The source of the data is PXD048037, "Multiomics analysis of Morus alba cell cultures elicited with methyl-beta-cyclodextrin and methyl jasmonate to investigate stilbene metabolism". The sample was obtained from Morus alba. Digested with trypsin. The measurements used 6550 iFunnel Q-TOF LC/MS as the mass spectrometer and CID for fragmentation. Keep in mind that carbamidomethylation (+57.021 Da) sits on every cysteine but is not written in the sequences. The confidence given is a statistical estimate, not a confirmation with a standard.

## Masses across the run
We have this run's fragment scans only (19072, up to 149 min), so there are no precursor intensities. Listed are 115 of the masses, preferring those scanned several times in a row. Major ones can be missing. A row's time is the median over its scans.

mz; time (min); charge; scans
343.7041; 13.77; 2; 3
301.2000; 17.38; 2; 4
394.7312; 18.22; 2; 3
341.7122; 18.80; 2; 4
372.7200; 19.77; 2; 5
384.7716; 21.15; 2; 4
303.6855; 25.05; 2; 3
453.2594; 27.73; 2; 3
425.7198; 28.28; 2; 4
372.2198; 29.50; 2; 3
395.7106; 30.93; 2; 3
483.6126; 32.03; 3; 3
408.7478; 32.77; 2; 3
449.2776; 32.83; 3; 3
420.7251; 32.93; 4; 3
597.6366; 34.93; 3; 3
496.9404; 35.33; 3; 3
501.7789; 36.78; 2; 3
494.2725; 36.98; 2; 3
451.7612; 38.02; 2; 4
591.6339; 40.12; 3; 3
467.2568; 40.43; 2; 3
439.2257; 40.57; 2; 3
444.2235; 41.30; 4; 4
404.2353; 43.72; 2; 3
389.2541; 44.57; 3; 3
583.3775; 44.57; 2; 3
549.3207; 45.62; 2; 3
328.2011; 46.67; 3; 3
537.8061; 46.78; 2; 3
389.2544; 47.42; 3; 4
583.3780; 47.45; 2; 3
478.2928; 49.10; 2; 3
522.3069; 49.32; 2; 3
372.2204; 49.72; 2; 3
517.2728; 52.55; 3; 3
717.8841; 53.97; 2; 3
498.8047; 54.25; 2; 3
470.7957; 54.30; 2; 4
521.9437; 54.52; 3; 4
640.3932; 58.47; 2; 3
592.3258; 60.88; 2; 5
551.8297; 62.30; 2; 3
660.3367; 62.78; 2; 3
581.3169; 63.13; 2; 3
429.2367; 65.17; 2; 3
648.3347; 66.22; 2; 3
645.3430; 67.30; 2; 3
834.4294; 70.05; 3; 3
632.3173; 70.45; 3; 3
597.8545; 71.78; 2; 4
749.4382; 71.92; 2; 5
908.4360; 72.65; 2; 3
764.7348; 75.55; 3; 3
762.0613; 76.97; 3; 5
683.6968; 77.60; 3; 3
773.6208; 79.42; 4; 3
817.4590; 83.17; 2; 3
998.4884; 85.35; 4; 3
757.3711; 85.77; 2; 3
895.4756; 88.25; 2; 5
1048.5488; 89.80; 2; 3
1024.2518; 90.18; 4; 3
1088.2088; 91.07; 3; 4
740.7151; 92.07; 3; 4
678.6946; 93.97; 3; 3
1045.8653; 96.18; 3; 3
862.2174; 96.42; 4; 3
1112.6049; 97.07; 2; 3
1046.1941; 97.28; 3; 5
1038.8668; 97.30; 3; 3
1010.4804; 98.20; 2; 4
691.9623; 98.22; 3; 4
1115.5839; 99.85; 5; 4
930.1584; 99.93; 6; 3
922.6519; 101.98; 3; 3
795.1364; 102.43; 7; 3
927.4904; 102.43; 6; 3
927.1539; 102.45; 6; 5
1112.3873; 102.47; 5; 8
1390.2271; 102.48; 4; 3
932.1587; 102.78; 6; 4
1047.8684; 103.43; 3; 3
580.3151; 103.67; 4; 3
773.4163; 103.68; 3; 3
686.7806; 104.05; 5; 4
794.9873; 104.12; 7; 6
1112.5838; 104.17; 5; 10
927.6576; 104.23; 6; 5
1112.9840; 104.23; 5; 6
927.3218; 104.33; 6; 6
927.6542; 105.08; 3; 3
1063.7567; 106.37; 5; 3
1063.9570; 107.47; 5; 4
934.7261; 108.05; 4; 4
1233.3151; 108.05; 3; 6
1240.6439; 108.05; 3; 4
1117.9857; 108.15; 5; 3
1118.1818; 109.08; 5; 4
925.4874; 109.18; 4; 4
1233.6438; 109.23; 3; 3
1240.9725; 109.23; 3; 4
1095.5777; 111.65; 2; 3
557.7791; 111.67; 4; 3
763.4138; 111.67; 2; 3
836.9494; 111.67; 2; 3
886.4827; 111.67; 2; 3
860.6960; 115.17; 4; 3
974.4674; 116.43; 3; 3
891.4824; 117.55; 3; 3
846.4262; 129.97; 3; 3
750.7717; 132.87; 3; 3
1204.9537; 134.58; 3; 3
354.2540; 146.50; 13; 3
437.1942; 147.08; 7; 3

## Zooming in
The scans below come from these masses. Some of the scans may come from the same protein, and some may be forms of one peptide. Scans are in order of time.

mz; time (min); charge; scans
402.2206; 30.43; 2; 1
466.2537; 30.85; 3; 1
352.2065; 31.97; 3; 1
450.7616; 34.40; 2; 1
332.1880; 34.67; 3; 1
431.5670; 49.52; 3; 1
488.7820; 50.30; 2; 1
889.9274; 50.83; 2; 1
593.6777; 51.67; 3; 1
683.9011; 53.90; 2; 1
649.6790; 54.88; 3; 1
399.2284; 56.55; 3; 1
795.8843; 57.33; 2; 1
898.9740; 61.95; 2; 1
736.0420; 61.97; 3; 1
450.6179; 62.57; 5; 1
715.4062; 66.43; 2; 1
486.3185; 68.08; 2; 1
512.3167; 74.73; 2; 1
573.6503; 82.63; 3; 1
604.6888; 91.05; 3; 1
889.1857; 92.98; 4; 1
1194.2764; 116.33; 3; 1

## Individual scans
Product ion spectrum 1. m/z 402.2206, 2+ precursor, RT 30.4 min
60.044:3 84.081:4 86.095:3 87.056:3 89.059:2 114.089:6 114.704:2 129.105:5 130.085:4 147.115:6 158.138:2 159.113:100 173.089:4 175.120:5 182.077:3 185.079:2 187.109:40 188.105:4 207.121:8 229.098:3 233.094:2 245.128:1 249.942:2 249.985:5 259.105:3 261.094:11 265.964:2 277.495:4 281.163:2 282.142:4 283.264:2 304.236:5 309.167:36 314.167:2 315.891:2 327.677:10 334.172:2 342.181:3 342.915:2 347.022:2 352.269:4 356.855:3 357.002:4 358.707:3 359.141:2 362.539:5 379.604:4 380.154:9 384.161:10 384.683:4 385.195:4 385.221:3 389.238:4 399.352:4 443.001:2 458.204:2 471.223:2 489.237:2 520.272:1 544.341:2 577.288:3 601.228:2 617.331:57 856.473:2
Ions assigned:
147.115,y1+
389.238,y3+
520.272,y4+
617.331,y5+
309.167,y5++
358.707,y6++
187.109,b2+
130.085,y1-NH3+
60.044,a1+
159.113,a2+
229.098,int PM
342.181,int PMI
471.223,int PMIE
84.081,imm K-NH3
86.095,imm L/I
First choice: SVPMIEK
Match probability: 0.85
Other contenders: none

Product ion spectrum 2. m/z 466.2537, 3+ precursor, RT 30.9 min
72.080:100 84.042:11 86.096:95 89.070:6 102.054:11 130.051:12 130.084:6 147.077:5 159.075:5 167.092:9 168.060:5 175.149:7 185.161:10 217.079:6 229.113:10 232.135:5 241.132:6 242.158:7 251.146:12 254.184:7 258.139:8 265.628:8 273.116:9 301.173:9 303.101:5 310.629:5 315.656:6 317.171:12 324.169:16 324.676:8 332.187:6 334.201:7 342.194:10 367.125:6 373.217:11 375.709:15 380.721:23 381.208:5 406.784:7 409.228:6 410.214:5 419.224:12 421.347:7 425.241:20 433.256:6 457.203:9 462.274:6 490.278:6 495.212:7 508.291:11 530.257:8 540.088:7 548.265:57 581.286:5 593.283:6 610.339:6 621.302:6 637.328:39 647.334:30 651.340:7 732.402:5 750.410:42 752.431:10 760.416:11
Ions assigned:
332.187,y3+
419.224,y4+
548.265,y5+
647.334,y6+
324.169,y6++
760.416,y7+
251.146,b2+
508.291,b5+
637.328,b6+
750.410,b7+
375.709,b7++
425.241,b8++
130.084,y1-NH3+
530.257,y5-H2O+
265.628,y5-H2O++
315.656,y6-NH3++
490.278,b5-H2O+
732.402,b7-H2O+
159.075,int GT
217.079,int ES
273.116,int SGQ
72.080,imm V
86.096,imm L/I
102.054,imm E
First choice: LHGTVELVESGQK
Match probability: 0.99
Other contenders: none

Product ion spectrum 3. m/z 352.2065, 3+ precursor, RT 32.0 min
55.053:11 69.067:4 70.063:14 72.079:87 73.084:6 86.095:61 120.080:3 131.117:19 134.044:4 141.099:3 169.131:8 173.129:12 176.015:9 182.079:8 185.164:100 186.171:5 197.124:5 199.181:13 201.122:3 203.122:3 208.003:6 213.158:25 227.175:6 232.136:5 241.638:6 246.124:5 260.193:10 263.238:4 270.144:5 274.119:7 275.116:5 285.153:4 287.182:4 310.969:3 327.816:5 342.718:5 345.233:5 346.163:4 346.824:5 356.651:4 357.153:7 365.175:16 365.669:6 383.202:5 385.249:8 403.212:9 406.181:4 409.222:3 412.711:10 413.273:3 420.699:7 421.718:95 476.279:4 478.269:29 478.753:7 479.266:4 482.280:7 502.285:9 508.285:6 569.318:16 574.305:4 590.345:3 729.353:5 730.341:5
Ions assigned: -
First choice: no confident match

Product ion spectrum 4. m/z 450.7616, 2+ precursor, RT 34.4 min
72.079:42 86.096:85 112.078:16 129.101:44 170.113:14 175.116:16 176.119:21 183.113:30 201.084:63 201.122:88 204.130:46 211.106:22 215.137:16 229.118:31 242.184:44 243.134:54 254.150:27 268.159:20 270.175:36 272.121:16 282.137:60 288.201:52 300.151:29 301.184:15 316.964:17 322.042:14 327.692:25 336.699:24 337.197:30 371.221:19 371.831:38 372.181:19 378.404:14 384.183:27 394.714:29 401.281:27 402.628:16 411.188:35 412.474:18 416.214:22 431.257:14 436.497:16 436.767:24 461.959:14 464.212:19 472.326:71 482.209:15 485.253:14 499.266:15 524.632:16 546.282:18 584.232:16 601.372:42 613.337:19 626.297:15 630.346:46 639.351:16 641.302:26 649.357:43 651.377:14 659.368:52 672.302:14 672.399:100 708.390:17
Ions assigned:
175.116,y1+
288.201,y2+
401.281,y3+
472.326,y4+
601.372,y5+
301.184,y5++
672.399,y6+
336.699,y6++
229.118,b2+
300.151,b3+
327.692,y6-H2O++
211.106,b2-H2O+
282.137,b3-H2O+
411.188,b4-H2O+
708.390,b7-H2O+
201.122,a2+
272.121,int AEA
72.079,imm V
86.096,imm L/I
First choice: EVAEAIIR
Match probability: 0.99
Other contenders: none

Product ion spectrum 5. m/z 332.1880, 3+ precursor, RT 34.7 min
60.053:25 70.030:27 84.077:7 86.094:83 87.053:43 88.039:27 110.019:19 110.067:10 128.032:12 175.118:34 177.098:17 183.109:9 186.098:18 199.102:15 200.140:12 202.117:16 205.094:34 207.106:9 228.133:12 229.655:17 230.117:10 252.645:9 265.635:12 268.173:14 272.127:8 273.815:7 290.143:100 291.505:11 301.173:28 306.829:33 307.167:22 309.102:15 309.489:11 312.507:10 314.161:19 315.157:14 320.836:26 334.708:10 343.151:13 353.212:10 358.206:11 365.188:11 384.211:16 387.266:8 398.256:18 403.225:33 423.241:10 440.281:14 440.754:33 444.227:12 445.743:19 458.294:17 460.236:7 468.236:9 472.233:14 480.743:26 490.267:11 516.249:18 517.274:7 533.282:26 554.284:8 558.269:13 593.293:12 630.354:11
Ions assigned:
175.118,y1+
290.143,y2+
403.225,y3+
202.117,y3++
517.274,y4+
630.354,y5+
384.211,y6++
440.754,y7++
228.133,b2+
365.188,b3+
353.212,b6++
307.167,y5-NH3++
200.140,a2+
86.094,imm L/I
88.039,imm D
First choice: NLHLNLDR
Match probability: 0.99
Other contenders: none

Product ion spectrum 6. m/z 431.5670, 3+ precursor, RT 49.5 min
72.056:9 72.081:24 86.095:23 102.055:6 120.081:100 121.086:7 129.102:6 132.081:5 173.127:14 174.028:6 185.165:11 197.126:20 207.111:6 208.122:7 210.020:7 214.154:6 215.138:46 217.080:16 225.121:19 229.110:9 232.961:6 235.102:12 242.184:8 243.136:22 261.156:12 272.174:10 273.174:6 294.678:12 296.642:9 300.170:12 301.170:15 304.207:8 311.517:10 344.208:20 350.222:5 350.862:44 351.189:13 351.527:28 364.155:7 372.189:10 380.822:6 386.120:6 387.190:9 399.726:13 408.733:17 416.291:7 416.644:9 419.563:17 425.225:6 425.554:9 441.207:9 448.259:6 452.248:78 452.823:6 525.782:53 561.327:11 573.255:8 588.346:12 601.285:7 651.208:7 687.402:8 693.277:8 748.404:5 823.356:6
Ions assigned:
416.291,y3+
588.346,y5+
294.678,y5++
687.402,y6+
344.208,y6++
408.733,y7++
452.248,y8++
525.782,y9++
243.136,b2+
399.726,y7-H2O++
225.121,b2-H2O+
372.189,b3-H2O+
102.055,a1+
215.138,a2+
217.080,int SE
242.184,int LK
72.081,imm V
86.095,imm L/I
120.081,imm F
First choice: ELFSEVGDLKR
Match probability: 0.99
Other contenders: none

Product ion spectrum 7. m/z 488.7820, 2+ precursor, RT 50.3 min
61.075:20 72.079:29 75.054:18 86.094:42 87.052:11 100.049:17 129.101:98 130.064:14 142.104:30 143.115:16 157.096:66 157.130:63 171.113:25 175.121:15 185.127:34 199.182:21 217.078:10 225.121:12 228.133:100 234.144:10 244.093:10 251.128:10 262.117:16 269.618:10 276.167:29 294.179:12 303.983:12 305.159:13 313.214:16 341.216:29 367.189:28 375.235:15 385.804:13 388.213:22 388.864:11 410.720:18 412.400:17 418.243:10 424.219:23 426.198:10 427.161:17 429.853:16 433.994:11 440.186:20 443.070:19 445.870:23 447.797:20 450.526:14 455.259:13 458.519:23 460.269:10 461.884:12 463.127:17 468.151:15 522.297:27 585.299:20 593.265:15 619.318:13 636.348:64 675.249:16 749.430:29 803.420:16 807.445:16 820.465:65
Ions assigned:
175.121,y1+
276.167,y2+
375.235,y3+
522.297,y4+
636.348,y5+
749.430,y6+
820.465,y7+
460.269,y8++
157.096,b2+
228.133,b3+
341.216,b4+
455.259,b5+
619.318,y5-NH3+
585.299,b6-NH3+
129.101,a2+
171.113,int VA
185.127,int AI
262.117,int NF
72.079,imm V
86.094,imm L/I
First choice: GVAINFVTR
Match probability: 0.99
Other contenders: none

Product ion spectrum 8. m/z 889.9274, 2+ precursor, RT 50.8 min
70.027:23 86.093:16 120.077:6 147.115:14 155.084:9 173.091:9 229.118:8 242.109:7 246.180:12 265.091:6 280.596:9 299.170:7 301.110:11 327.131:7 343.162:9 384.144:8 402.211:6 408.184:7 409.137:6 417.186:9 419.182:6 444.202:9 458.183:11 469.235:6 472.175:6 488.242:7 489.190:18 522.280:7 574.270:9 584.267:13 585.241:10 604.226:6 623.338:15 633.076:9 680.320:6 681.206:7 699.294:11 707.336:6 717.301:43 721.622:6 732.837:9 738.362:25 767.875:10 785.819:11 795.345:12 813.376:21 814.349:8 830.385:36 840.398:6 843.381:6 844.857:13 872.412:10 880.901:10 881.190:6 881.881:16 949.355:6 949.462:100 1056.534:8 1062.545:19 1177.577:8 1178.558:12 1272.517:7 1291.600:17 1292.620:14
Ions assigned:
147.115,y1+
246.180,y2+
623.338,y5+
738.362,y6+
949.462,y8+
1062.545,y9+
1177.577,y10+
1291.600,y11+
229.118,b2+
488.242,b5+
717.301,b7+
830.385,b8+
584.267,b6-H2O+
585.241,b6-NH3+
699.294,b7-H2O+
813.376,b8-NH3+
173.091,int TA
327.131,int PND
343.162,int NDI
First choice: LDSTANDIPNDTFEVK
Match probability: 0.99
Other contenders: none

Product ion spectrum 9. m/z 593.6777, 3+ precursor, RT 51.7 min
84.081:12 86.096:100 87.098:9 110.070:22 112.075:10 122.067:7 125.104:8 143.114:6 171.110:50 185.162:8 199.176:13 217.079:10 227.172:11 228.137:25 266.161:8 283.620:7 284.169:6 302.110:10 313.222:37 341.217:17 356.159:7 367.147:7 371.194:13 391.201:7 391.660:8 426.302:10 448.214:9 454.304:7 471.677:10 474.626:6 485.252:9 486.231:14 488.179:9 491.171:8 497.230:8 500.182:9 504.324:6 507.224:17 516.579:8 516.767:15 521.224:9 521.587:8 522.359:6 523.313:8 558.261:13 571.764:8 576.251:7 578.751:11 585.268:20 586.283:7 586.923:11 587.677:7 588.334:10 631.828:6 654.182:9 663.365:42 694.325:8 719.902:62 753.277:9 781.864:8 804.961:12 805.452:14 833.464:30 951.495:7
Ions assigned:
284.169,y2+
485.252,y9++
663.365,y12++
719.902,y13++
804.961,y15++
833.464,y16++
171.110,b2+
228.137,b3+
341.217,b4+
454.304,b5+
266.161,y2-H2O+
951.495,y9-H2O+
313.222,a4+
587.677,prec-H2O+++
227.172,int LL
84.081,imm K-NH3
86.096,imm L/I
110.070,imm H
87.098,imm L/I M+1
First choice: LGGLLISRPVDSSLSHK
Match probability: 0.90
Other contenders: none

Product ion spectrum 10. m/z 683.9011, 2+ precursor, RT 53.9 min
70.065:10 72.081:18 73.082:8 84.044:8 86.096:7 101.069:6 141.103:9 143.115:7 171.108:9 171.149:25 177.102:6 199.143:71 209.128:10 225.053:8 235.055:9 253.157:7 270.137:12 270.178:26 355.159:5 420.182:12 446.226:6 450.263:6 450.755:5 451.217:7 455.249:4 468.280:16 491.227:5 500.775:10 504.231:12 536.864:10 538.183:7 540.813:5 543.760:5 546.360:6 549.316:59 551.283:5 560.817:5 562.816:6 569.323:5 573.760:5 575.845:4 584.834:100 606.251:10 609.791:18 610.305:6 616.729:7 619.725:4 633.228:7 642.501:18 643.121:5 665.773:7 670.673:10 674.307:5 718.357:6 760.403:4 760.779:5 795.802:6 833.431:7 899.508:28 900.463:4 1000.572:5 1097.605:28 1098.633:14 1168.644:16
Ions assigned:
899.508,y8+
450.263,y8++
1000.572,y9+
1097.605,y10+
549.316,y10++
1168.644,y11+
584.834,y11++
199.143,b2+
270.178,b3+
468.280,b5+
171.149,a2+
355.159,int PEQ
70.065,imm P
72.081,imm V
84.044,imm E-H2O
86.096,imm L/I
First choice: VVAPTPEQITAIK
Match probability: 0.90
Other contenders: none

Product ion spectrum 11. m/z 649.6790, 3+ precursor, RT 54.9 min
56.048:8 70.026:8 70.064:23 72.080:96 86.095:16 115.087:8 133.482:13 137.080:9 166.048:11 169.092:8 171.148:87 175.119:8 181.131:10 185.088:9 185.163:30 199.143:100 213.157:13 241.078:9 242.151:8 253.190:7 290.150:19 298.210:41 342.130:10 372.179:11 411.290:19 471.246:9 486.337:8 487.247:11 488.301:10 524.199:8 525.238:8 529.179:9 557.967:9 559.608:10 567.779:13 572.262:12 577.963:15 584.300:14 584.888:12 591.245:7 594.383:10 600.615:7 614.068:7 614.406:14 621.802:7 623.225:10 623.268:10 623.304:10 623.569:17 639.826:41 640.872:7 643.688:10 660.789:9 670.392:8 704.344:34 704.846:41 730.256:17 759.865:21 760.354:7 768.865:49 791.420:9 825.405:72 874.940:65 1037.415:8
Ions assigned:
175.119,y1+
486.337,y4+
639.826,y12++
704.344,y13++
768.865,y14++
825.405,y15++
874.940,y16++
199.143,b2+
298.210,b3+
411.290,b4+
759.865,y14-H2O++
760.354,y14-NH3++
181.131,b2-H2O+
171.148,a2+
185.163,int VI-CO
213.157,int VI
342.130,int EPD
471.246,int VIEE
70.064,imm P
72.080,imm V
86.095,imm L/I
704.846,y13++ M+1
First choice: VVVIEEPDEADHGAVVLR
Match probability: 0.90
Other contenders: none

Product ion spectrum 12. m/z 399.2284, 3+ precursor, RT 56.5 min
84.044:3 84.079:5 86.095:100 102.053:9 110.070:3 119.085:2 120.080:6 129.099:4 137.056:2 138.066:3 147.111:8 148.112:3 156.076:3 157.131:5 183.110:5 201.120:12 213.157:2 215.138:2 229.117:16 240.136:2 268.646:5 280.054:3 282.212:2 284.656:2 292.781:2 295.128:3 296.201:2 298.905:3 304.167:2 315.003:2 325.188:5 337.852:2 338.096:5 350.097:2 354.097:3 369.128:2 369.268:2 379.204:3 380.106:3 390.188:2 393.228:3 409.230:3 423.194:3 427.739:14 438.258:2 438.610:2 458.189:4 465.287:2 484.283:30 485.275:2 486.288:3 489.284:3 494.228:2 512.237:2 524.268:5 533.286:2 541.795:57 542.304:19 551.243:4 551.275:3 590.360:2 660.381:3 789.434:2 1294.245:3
Ions assigned:
147.111,y1+
660.381,y6+
427.739,y8++
484.283,y9++
541.795,y10++
229.117,b2+
268.646,b5++
304.167,b6++
533.286,y10-NH3++
789.434,b8-H2O+
201.120,a2+
393.228,prec-H2O+++
84.044,imm E-H2O
86.095,imm L/I
110.070,imm H
First choice: LDLGHALSLEK
Match probability: 0.99
Other contenders: none

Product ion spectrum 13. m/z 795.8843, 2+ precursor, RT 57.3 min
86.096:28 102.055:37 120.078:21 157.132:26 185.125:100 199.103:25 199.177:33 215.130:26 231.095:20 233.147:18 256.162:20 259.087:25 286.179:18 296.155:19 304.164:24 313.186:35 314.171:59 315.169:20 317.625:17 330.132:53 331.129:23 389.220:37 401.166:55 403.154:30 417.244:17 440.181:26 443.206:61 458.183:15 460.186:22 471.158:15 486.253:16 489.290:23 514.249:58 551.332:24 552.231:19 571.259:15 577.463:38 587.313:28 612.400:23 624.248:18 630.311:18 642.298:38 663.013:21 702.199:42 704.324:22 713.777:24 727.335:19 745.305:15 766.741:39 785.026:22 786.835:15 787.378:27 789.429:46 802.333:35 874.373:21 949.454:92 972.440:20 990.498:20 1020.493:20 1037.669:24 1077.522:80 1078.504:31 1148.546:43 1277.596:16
Ions assigned:
304.164,y2+
417.244,y3+
789.429,y7+
949.454,y8+
1020.493,y9+
1077.522,y10+
1148.546,y11+
1277.596,y12+
314.171,b3+
443.206,b4+
514.249,b5+
642.298,b7+
802.333,b8+
972.440,b10+
296.155,b3-H2O+
286.179,a3+
486.253,a5+
787.378,prec-NH3++
401.166,int E(+14.02)EAG
86.096,imm L/I
102.055,imm E
First choice: VAE(+14.02)EAGACAVMALER
Match probability: 0.50
Other contenders: none

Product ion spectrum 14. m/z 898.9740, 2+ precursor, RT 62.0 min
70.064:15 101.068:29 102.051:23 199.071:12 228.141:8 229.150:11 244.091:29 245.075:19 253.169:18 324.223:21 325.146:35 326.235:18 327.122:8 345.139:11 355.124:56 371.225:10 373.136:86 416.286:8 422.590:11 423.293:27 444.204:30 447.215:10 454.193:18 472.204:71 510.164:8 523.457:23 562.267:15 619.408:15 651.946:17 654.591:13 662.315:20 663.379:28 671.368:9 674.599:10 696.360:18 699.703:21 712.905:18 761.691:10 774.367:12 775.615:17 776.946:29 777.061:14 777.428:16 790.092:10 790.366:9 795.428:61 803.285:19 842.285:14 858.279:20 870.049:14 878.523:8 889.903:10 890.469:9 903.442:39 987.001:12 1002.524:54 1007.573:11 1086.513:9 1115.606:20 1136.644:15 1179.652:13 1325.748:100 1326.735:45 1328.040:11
Ions assigned:
447.215,y4+
662.315,y6+
790.366,y7+
903.442,y8+
1002.524,y9+
1115.606,y10+
1325.748,y12+
663.379,y12++
712.905,y13++
776.946,y14++
245.075,b2+
373.136,b3+
472.204,b4+
795.428,b7+
1007.573,b9+
355.124,b3-H2O+
454.193,b4-H2O+
777.428,b7-H2O+
345.139,a3+
890.469,prec-NH3++
244.091,int DQ
70.064,imm P
First choice: EDQVPLIVIQTNDGQK
Match probability: 0.99
Other contenders: none

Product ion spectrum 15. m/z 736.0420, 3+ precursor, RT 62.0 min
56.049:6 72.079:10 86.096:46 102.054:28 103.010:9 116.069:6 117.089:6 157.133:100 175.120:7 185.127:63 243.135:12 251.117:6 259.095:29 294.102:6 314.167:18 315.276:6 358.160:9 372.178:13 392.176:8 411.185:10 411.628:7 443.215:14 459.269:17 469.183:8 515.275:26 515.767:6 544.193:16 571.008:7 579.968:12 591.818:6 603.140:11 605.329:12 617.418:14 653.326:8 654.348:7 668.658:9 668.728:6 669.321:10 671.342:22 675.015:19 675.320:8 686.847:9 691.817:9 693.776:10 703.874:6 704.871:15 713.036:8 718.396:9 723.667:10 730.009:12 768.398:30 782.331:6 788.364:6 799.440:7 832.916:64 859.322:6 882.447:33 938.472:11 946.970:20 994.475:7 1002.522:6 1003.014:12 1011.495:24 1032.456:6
Ions assigned:
175.120,y1+
459.269,y4+
671.342,y6+
799.440,y7+
515.275,y9++
703.874,y12++
832.916,y14++
882.447,y15++
946.970,y16++
1011.495,y17++
185.127,b2+
314.167,b3+
443.215,b4+
768.398,b13++
938.472,y16-NH3++
653.326,b6-H2O+
157.133,a2+
243.135,int LE
358.160,int EEV
372.178,int LEE
72.079,imm V
86.096,imm L/I
102.054,imm E
First choice: ALEEVEETYIMVKPDGVQR
Match probability: 0.99
Other contenders: none

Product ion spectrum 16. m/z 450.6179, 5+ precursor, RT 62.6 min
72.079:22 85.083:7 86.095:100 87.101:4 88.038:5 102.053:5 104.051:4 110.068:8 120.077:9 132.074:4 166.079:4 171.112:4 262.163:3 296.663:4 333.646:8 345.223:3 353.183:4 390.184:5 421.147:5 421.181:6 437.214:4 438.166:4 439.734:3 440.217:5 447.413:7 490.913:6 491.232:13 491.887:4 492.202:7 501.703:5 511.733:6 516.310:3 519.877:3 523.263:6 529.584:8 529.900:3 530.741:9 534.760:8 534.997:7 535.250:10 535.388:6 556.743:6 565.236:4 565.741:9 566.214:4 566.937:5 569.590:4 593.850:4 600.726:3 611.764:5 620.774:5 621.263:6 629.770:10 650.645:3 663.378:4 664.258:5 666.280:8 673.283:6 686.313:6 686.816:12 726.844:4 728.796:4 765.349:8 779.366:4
Ions assigned:
516.310,y5+
663.378,y6+
629.770,y11++
686.313,y12++
650.645,y17+++
171.112,b2+
437.214,b4+
779.366,b7+
390.184,b7++
620.774,y11-H2O++
621.263,y11-NH3++
726.844,y13-H2O++
72.079,imm V
86.095,imm L/I
88.038,imm D
102.053,imm E
110.068,imm H
120.077,imm F
First choice: LGEHNIDVLEGNEQFINAAK plus a potassium ion in place of a proton (+37.956 Da), site not determined
Match probability: 0.40
Other contenders: none

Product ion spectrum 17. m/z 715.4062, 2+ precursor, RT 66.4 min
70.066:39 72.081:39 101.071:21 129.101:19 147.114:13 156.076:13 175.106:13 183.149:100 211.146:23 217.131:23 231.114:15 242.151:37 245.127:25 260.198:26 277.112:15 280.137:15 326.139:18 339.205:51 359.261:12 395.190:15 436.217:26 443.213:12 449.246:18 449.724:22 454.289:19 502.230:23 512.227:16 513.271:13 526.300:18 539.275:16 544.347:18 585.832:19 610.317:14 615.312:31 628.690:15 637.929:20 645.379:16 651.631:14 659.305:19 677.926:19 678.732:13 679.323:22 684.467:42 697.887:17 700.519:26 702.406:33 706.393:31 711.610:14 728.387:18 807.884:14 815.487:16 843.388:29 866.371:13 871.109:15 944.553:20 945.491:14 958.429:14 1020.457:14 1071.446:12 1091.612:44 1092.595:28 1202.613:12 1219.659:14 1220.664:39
Ions assigned:
147.114,y1+
260.198,y2+
359.261,y3+
544.347,y5+
702.406,y7+
815.487,y8+
944.553,y9+
1091.612,y10+
1219.659,y11+
211.146,b2+
339.205,b3+
615.312,b5+
728.387,b6+
183.149,a2+
706.393,prec-H2O++
70.066,imm P
72.081,imm V
101.071,imm Q
First choice: PIQFELGTGQVIK
Match probability: 0.99
Other contenders: none

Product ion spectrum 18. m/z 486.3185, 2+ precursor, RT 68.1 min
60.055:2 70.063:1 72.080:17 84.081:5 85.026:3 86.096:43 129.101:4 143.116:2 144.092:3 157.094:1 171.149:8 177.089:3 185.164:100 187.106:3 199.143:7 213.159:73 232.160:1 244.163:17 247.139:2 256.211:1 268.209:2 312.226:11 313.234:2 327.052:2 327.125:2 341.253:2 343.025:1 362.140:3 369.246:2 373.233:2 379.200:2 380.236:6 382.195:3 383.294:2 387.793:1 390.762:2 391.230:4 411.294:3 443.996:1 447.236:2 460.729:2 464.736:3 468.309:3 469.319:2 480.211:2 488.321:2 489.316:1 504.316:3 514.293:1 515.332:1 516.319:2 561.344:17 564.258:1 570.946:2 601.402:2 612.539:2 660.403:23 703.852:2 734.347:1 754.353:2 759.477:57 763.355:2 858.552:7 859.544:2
Ions assigned:
244.163,y2+
391.230,y3+
504.316,y4+
561.344,y5+
660.403,y6+
759.477,y7+
380.236,y7++
858.552,y8+
213.159,b2+
312.226,b3+
411.294,b4+
468.309,b5+
129.101,y1-H2O+
185.164,a2+
171.149,int VV-CO
199.143,int VV
369.246,int VVGI
70.063,imm P
72.080,imm V
84.081,imm K-NH3
86.096,imm L/I
First choice: IVVVGIFPK
Match probability: 0.99
Other contenders: none

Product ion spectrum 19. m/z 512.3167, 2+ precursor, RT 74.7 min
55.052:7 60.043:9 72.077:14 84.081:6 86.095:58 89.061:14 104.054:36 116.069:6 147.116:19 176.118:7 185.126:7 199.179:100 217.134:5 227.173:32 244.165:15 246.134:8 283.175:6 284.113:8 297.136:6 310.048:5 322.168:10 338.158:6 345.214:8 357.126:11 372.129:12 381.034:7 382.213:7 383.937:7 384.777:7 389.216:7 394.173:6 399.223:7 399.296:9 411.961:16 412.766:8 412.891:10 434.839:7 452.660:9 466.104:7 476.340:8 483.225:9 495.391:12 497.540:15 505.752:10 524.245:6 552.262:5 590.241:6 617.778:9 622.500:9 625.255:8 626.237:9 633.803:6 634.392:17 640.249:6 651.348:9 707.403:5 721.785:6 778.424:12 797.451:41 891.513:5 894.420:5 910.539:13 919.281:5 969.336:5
Ions assigned:
634.392,y6+
797.451,y7+
399.223,y7++
910.539,y8+
227.173,b2+
707.403,b6+
199.179,a2+
389.216,int GFLA
84.081,imm K-NH3
86.095,imm L/I
First choice: LLYGFLAVK
Match probability: 0.98
Other contenders: none

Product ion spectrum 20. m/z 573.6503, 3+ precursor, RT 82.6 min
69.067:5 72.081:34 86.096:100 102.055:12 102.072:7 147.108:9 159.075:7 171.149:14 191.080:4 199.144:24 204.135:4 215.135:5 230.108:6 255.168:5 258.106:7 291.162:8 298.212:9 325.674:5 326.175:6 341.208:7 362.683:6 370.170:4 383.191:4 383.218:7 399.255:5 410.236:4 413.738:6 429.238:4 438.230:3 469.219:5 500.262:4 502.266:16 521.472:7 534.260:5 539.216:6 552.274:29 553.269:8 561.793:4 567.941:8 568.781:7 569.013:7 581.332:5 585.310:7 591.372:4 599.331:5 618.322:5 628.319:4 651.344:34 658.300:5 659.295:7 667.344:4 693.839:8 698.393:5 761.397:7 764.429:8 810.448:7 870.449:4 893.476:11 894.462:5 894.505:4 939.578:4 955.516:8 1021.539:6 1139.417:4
Ions assigned:
204.135,y2+
291.162,y3+
552.274,y5+
651.344,y6+
326.175,y6++
764.429,y7+
893.476,y8+
1021.539,y9+
810.448,y15++
199.144,b2+
298.212,b3+
955.516,b9+
534.260,y5-H2O+
438.230,y8-H2O++
502.266,y9-H2O++
667.344,y12-NH3++
171.149,a2+
258.106,int QE
72.081,imm V
86.096,imm L/I
102.055,imm E
First choice: VVVADTLQEIVFNSGK
Match probability: 0.99
Other contenders: none

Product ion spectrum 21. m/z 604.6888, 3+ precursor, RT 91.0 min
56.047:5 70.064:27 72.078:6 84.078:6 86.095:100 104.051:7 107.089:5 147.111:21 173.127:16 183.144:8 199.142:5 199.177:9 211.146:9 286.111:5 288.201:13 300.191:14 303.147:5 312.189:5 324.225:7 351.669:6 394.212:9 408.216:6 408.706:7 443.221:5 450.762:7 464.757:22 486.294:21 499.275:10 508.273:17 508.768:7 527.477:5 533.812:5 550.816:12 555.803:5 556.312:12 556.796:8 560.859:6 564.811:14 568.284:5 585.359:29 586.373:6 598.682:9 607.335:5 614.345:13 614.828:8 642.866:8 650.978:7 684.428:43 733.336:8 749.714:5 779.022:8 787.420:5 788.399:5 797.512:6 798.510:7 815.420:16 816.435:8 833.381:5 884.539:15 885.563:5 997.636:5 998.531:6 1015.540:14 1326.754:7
Ions assigned:
147.111,y1+
486.294,y4+
585.359,y5+
684.428,y6+
797.512,y7+
884.539,y8+
997.636,y9+
303.147,b5++
351.669,b6++
815.420,b7+
408.216,b7++
464.757,b8++
1015.540,b9+
508.273,b9++
564.811,b10++
614.345,b11++
1326.754,b12+
499.275,b9-H2O++
555.803,b10-H2O++
598.682,prec-H2O+++
199.142,int VV
211.146,int PI
300.191,int SIV
324.225,int PIL
70.064,imm P
72.078,imm V
86.095,imm L/I
104.051,imm M
First choice: YRPGMPILSIVVPEIK
Match probability: 0.99
Other contenders: none

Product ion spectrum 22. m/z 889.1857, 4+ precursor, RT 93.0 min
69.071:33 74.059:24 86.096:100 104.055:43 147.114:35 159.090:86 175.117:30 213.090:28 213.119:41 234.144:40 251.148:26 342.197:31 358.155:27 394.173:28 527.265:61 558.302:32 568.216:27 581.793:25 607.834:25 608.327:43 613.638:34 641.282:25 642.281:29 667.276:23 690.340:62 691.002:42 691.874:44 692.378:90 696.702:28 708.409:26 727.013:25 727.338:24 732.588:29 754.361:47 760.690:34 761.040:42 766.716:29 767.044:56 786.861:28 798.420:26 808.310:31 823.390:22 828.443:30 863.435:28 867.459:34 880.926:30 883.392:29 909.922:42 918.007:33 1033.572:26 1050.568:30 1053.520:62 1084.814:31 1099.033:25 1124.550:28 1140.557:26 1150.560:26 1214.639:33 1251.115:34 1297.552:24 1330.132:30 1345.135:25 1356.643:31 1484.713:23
Ions assigned:
147.114,y1+
74.059,y1++
234.144,y2+
641.282,y5+
754.361,y6+
867.459,y7+
1053.520,y8+
527.265,y8++
1124.550,y9+
1356.643,y11+
1484.713,y12+
251.148,b2+
558.302,b10++
1214.639,b11+
607.834,b11++
691.874,b13++
863.435,b16++
690.340,b20+++
1099.033,b21++
766.716,b22+++
1140.557,b22-H2O++
86.096,imm L/I
104.055,imm M
159.090,imm W
642.281,y5+ M+1
692.378,b13++ M+1
767.044,b22+++ M+1
First choice: IHDLIGIHTDVPAPDMGTNAQTMAWILDEYSK isolated at M+1
Match probability: 0.90
Other contenders: none

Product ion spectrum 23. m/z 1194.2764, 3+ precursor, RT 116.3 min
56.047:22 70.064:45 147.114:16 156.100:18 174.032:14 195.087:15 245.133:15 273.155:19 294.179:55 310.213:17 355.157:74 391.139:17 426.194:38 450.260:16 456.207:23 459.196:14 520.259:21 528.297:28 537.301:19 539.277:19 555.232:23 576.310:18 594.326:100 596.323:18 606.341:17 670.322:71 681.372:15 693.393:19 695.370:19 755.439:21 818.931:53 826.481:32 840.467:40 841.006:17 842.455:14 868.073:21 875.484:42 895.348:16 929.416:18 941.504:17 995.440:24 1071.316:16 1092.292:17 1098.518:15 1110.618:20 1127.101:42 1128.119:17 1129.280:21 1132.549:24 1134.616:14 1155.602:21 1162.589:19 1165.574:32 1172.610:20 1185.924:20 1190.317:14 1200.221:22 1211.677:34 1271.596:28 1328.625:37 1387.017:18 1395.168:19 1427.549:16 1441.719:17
Ions assigned:
147.114,y1+
294.179,y2+
537.301,y5+
594.326,y6+
693.393,y7+
840.467,y8+
1271.596,y12+
1328.625,y13+
1441.719,y14+
310.213,b3+
755.439,b7+
826.481,b8+
1110.618,b12+
1211.677,b13+
576.310,y6-H2O+
70.064,imm P
First choice: LPVVQFAAGGVATPADAALMMQLGCDGVFVGSGVFK
Match probability: 0.90
Other contenders: none

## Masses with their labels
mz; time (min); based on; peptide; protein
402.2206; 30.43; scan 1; SVPMIEK; Pyruvate kinase (W9RZ26)
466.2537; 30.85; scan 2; LHGTVELVESGQK; DUF642 domain-containing protein (W9S6P4)
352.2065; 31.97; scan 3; unknown; -
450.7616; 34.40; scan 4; EVAEAIIR; 3-hydroxybutyryl-CoA dehydratase (W9SEF1)
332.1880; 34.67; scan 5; NLHLNLDR; RNA-binding protein 8A (W9RID6)
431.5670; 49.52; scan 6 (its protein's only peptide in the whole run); ELFSEVGDLKR; RNA and export factor-binding protein 2 (W9QZL4) (rests on one peptide)
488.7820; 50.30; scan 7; GVAINFVTR; RNA helicase (W9QZE3)
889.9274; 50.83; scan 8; LDSTANDIPNDTFEVK; Protein disulfide-isomerase (W9R743)
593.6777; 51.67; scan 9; LGGLLISRPVDSSLSHK; Glycine-rich protein (W9R1K2)
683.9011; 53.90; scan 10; VVAPTPEQITAIK; U2 small nuclear ribonucleoprotein A (W9S9M5)
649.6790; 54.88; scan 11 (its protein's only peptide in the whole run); VVVIEEPDEADHGAVVLR; BAG family molecular chaperone regulator 7 (W9S1M7) (rests on one peptide)
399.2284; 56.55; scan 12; LDLGHALSLEK; 3-hydroxybutyryl-CoA dehydratase (W9SEF1)
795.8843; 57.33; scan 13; VAE(+14.02)EAGACAVMALER (uncertain); pyridoxal 5'-phosphate synthase (glutamine hydrolyzing) (W9RXB1), if the peptide is right
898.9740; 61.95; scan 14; EDQVPLIVIQTNDGQK; Protein disulfide-isomerase (W9R743)
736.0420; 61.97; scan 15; ALEEVEETYIMVKPDGVQR; Nucleoside diphosphate kinase (W9SFA4)
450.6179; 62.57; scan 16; LGEHNIDVLEGNEQFINAAK, carrying a potassium ion in place of a proton (+37.956 Da) at an undetermined site (only a guess); Trypsin (P00761) of Sus scrofa, a contaminant, if the peptide is right
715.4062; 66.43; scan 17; PIQFELGTGQVIK; peptidylprolyl isomerase (W9RP68)
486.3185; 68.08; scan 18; IVVVGIFPK; Protein disulfide-isomerase (W9R743)
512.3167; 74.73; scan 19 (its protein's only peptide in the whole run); LLYGFLAVK; Uncharacterized protein (W9RQ59) (rests on one peptide)
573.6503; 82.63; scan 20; VVVADTLQEIVFNSGK; Protein disulfide-isomerase (W9R743)
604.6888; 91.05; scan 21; YRPGMPILSIVVPEIK; Pyruvate kinase (W9RZ26)
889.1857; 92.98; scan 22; IHDLIGIHTDVPAPDMGTNAQTMAWILDEYSK isolated at M+1; Glutamate dehydrogenase (W9S9M7)
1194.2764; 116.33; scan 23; LPVVQFAAGGVATPADAALMMQLGCDGVFVGSGVFK; pyridoxal 5'-phosphate synthase (glutamine hydrolyzing) (W9RXB1)

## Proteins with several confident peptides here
- Scans 1 and 21: 2 peptides of Pyruvate kinase (L484_002343, W9RZ26, Morus notabilis). These scans cover residues 30-36 and 410-425 of its 506 residues.
- Scans 4 and 12: 2 peptides of 3-hydroxybutyryl-CoA dehydratase (L484_009258, W9SEF1, Morus notabilis). These scans cover residues 195-202 and 221-231 of its 265 residues.
- Scans 8, 14, 18 and 20: 4 peptides of Protein disulfide-isomerase (L484_013361, W9R743, Morus notabilis). These scans cover residues 161-169, 320-335, 377-392 and 431-446 of its 502 residues.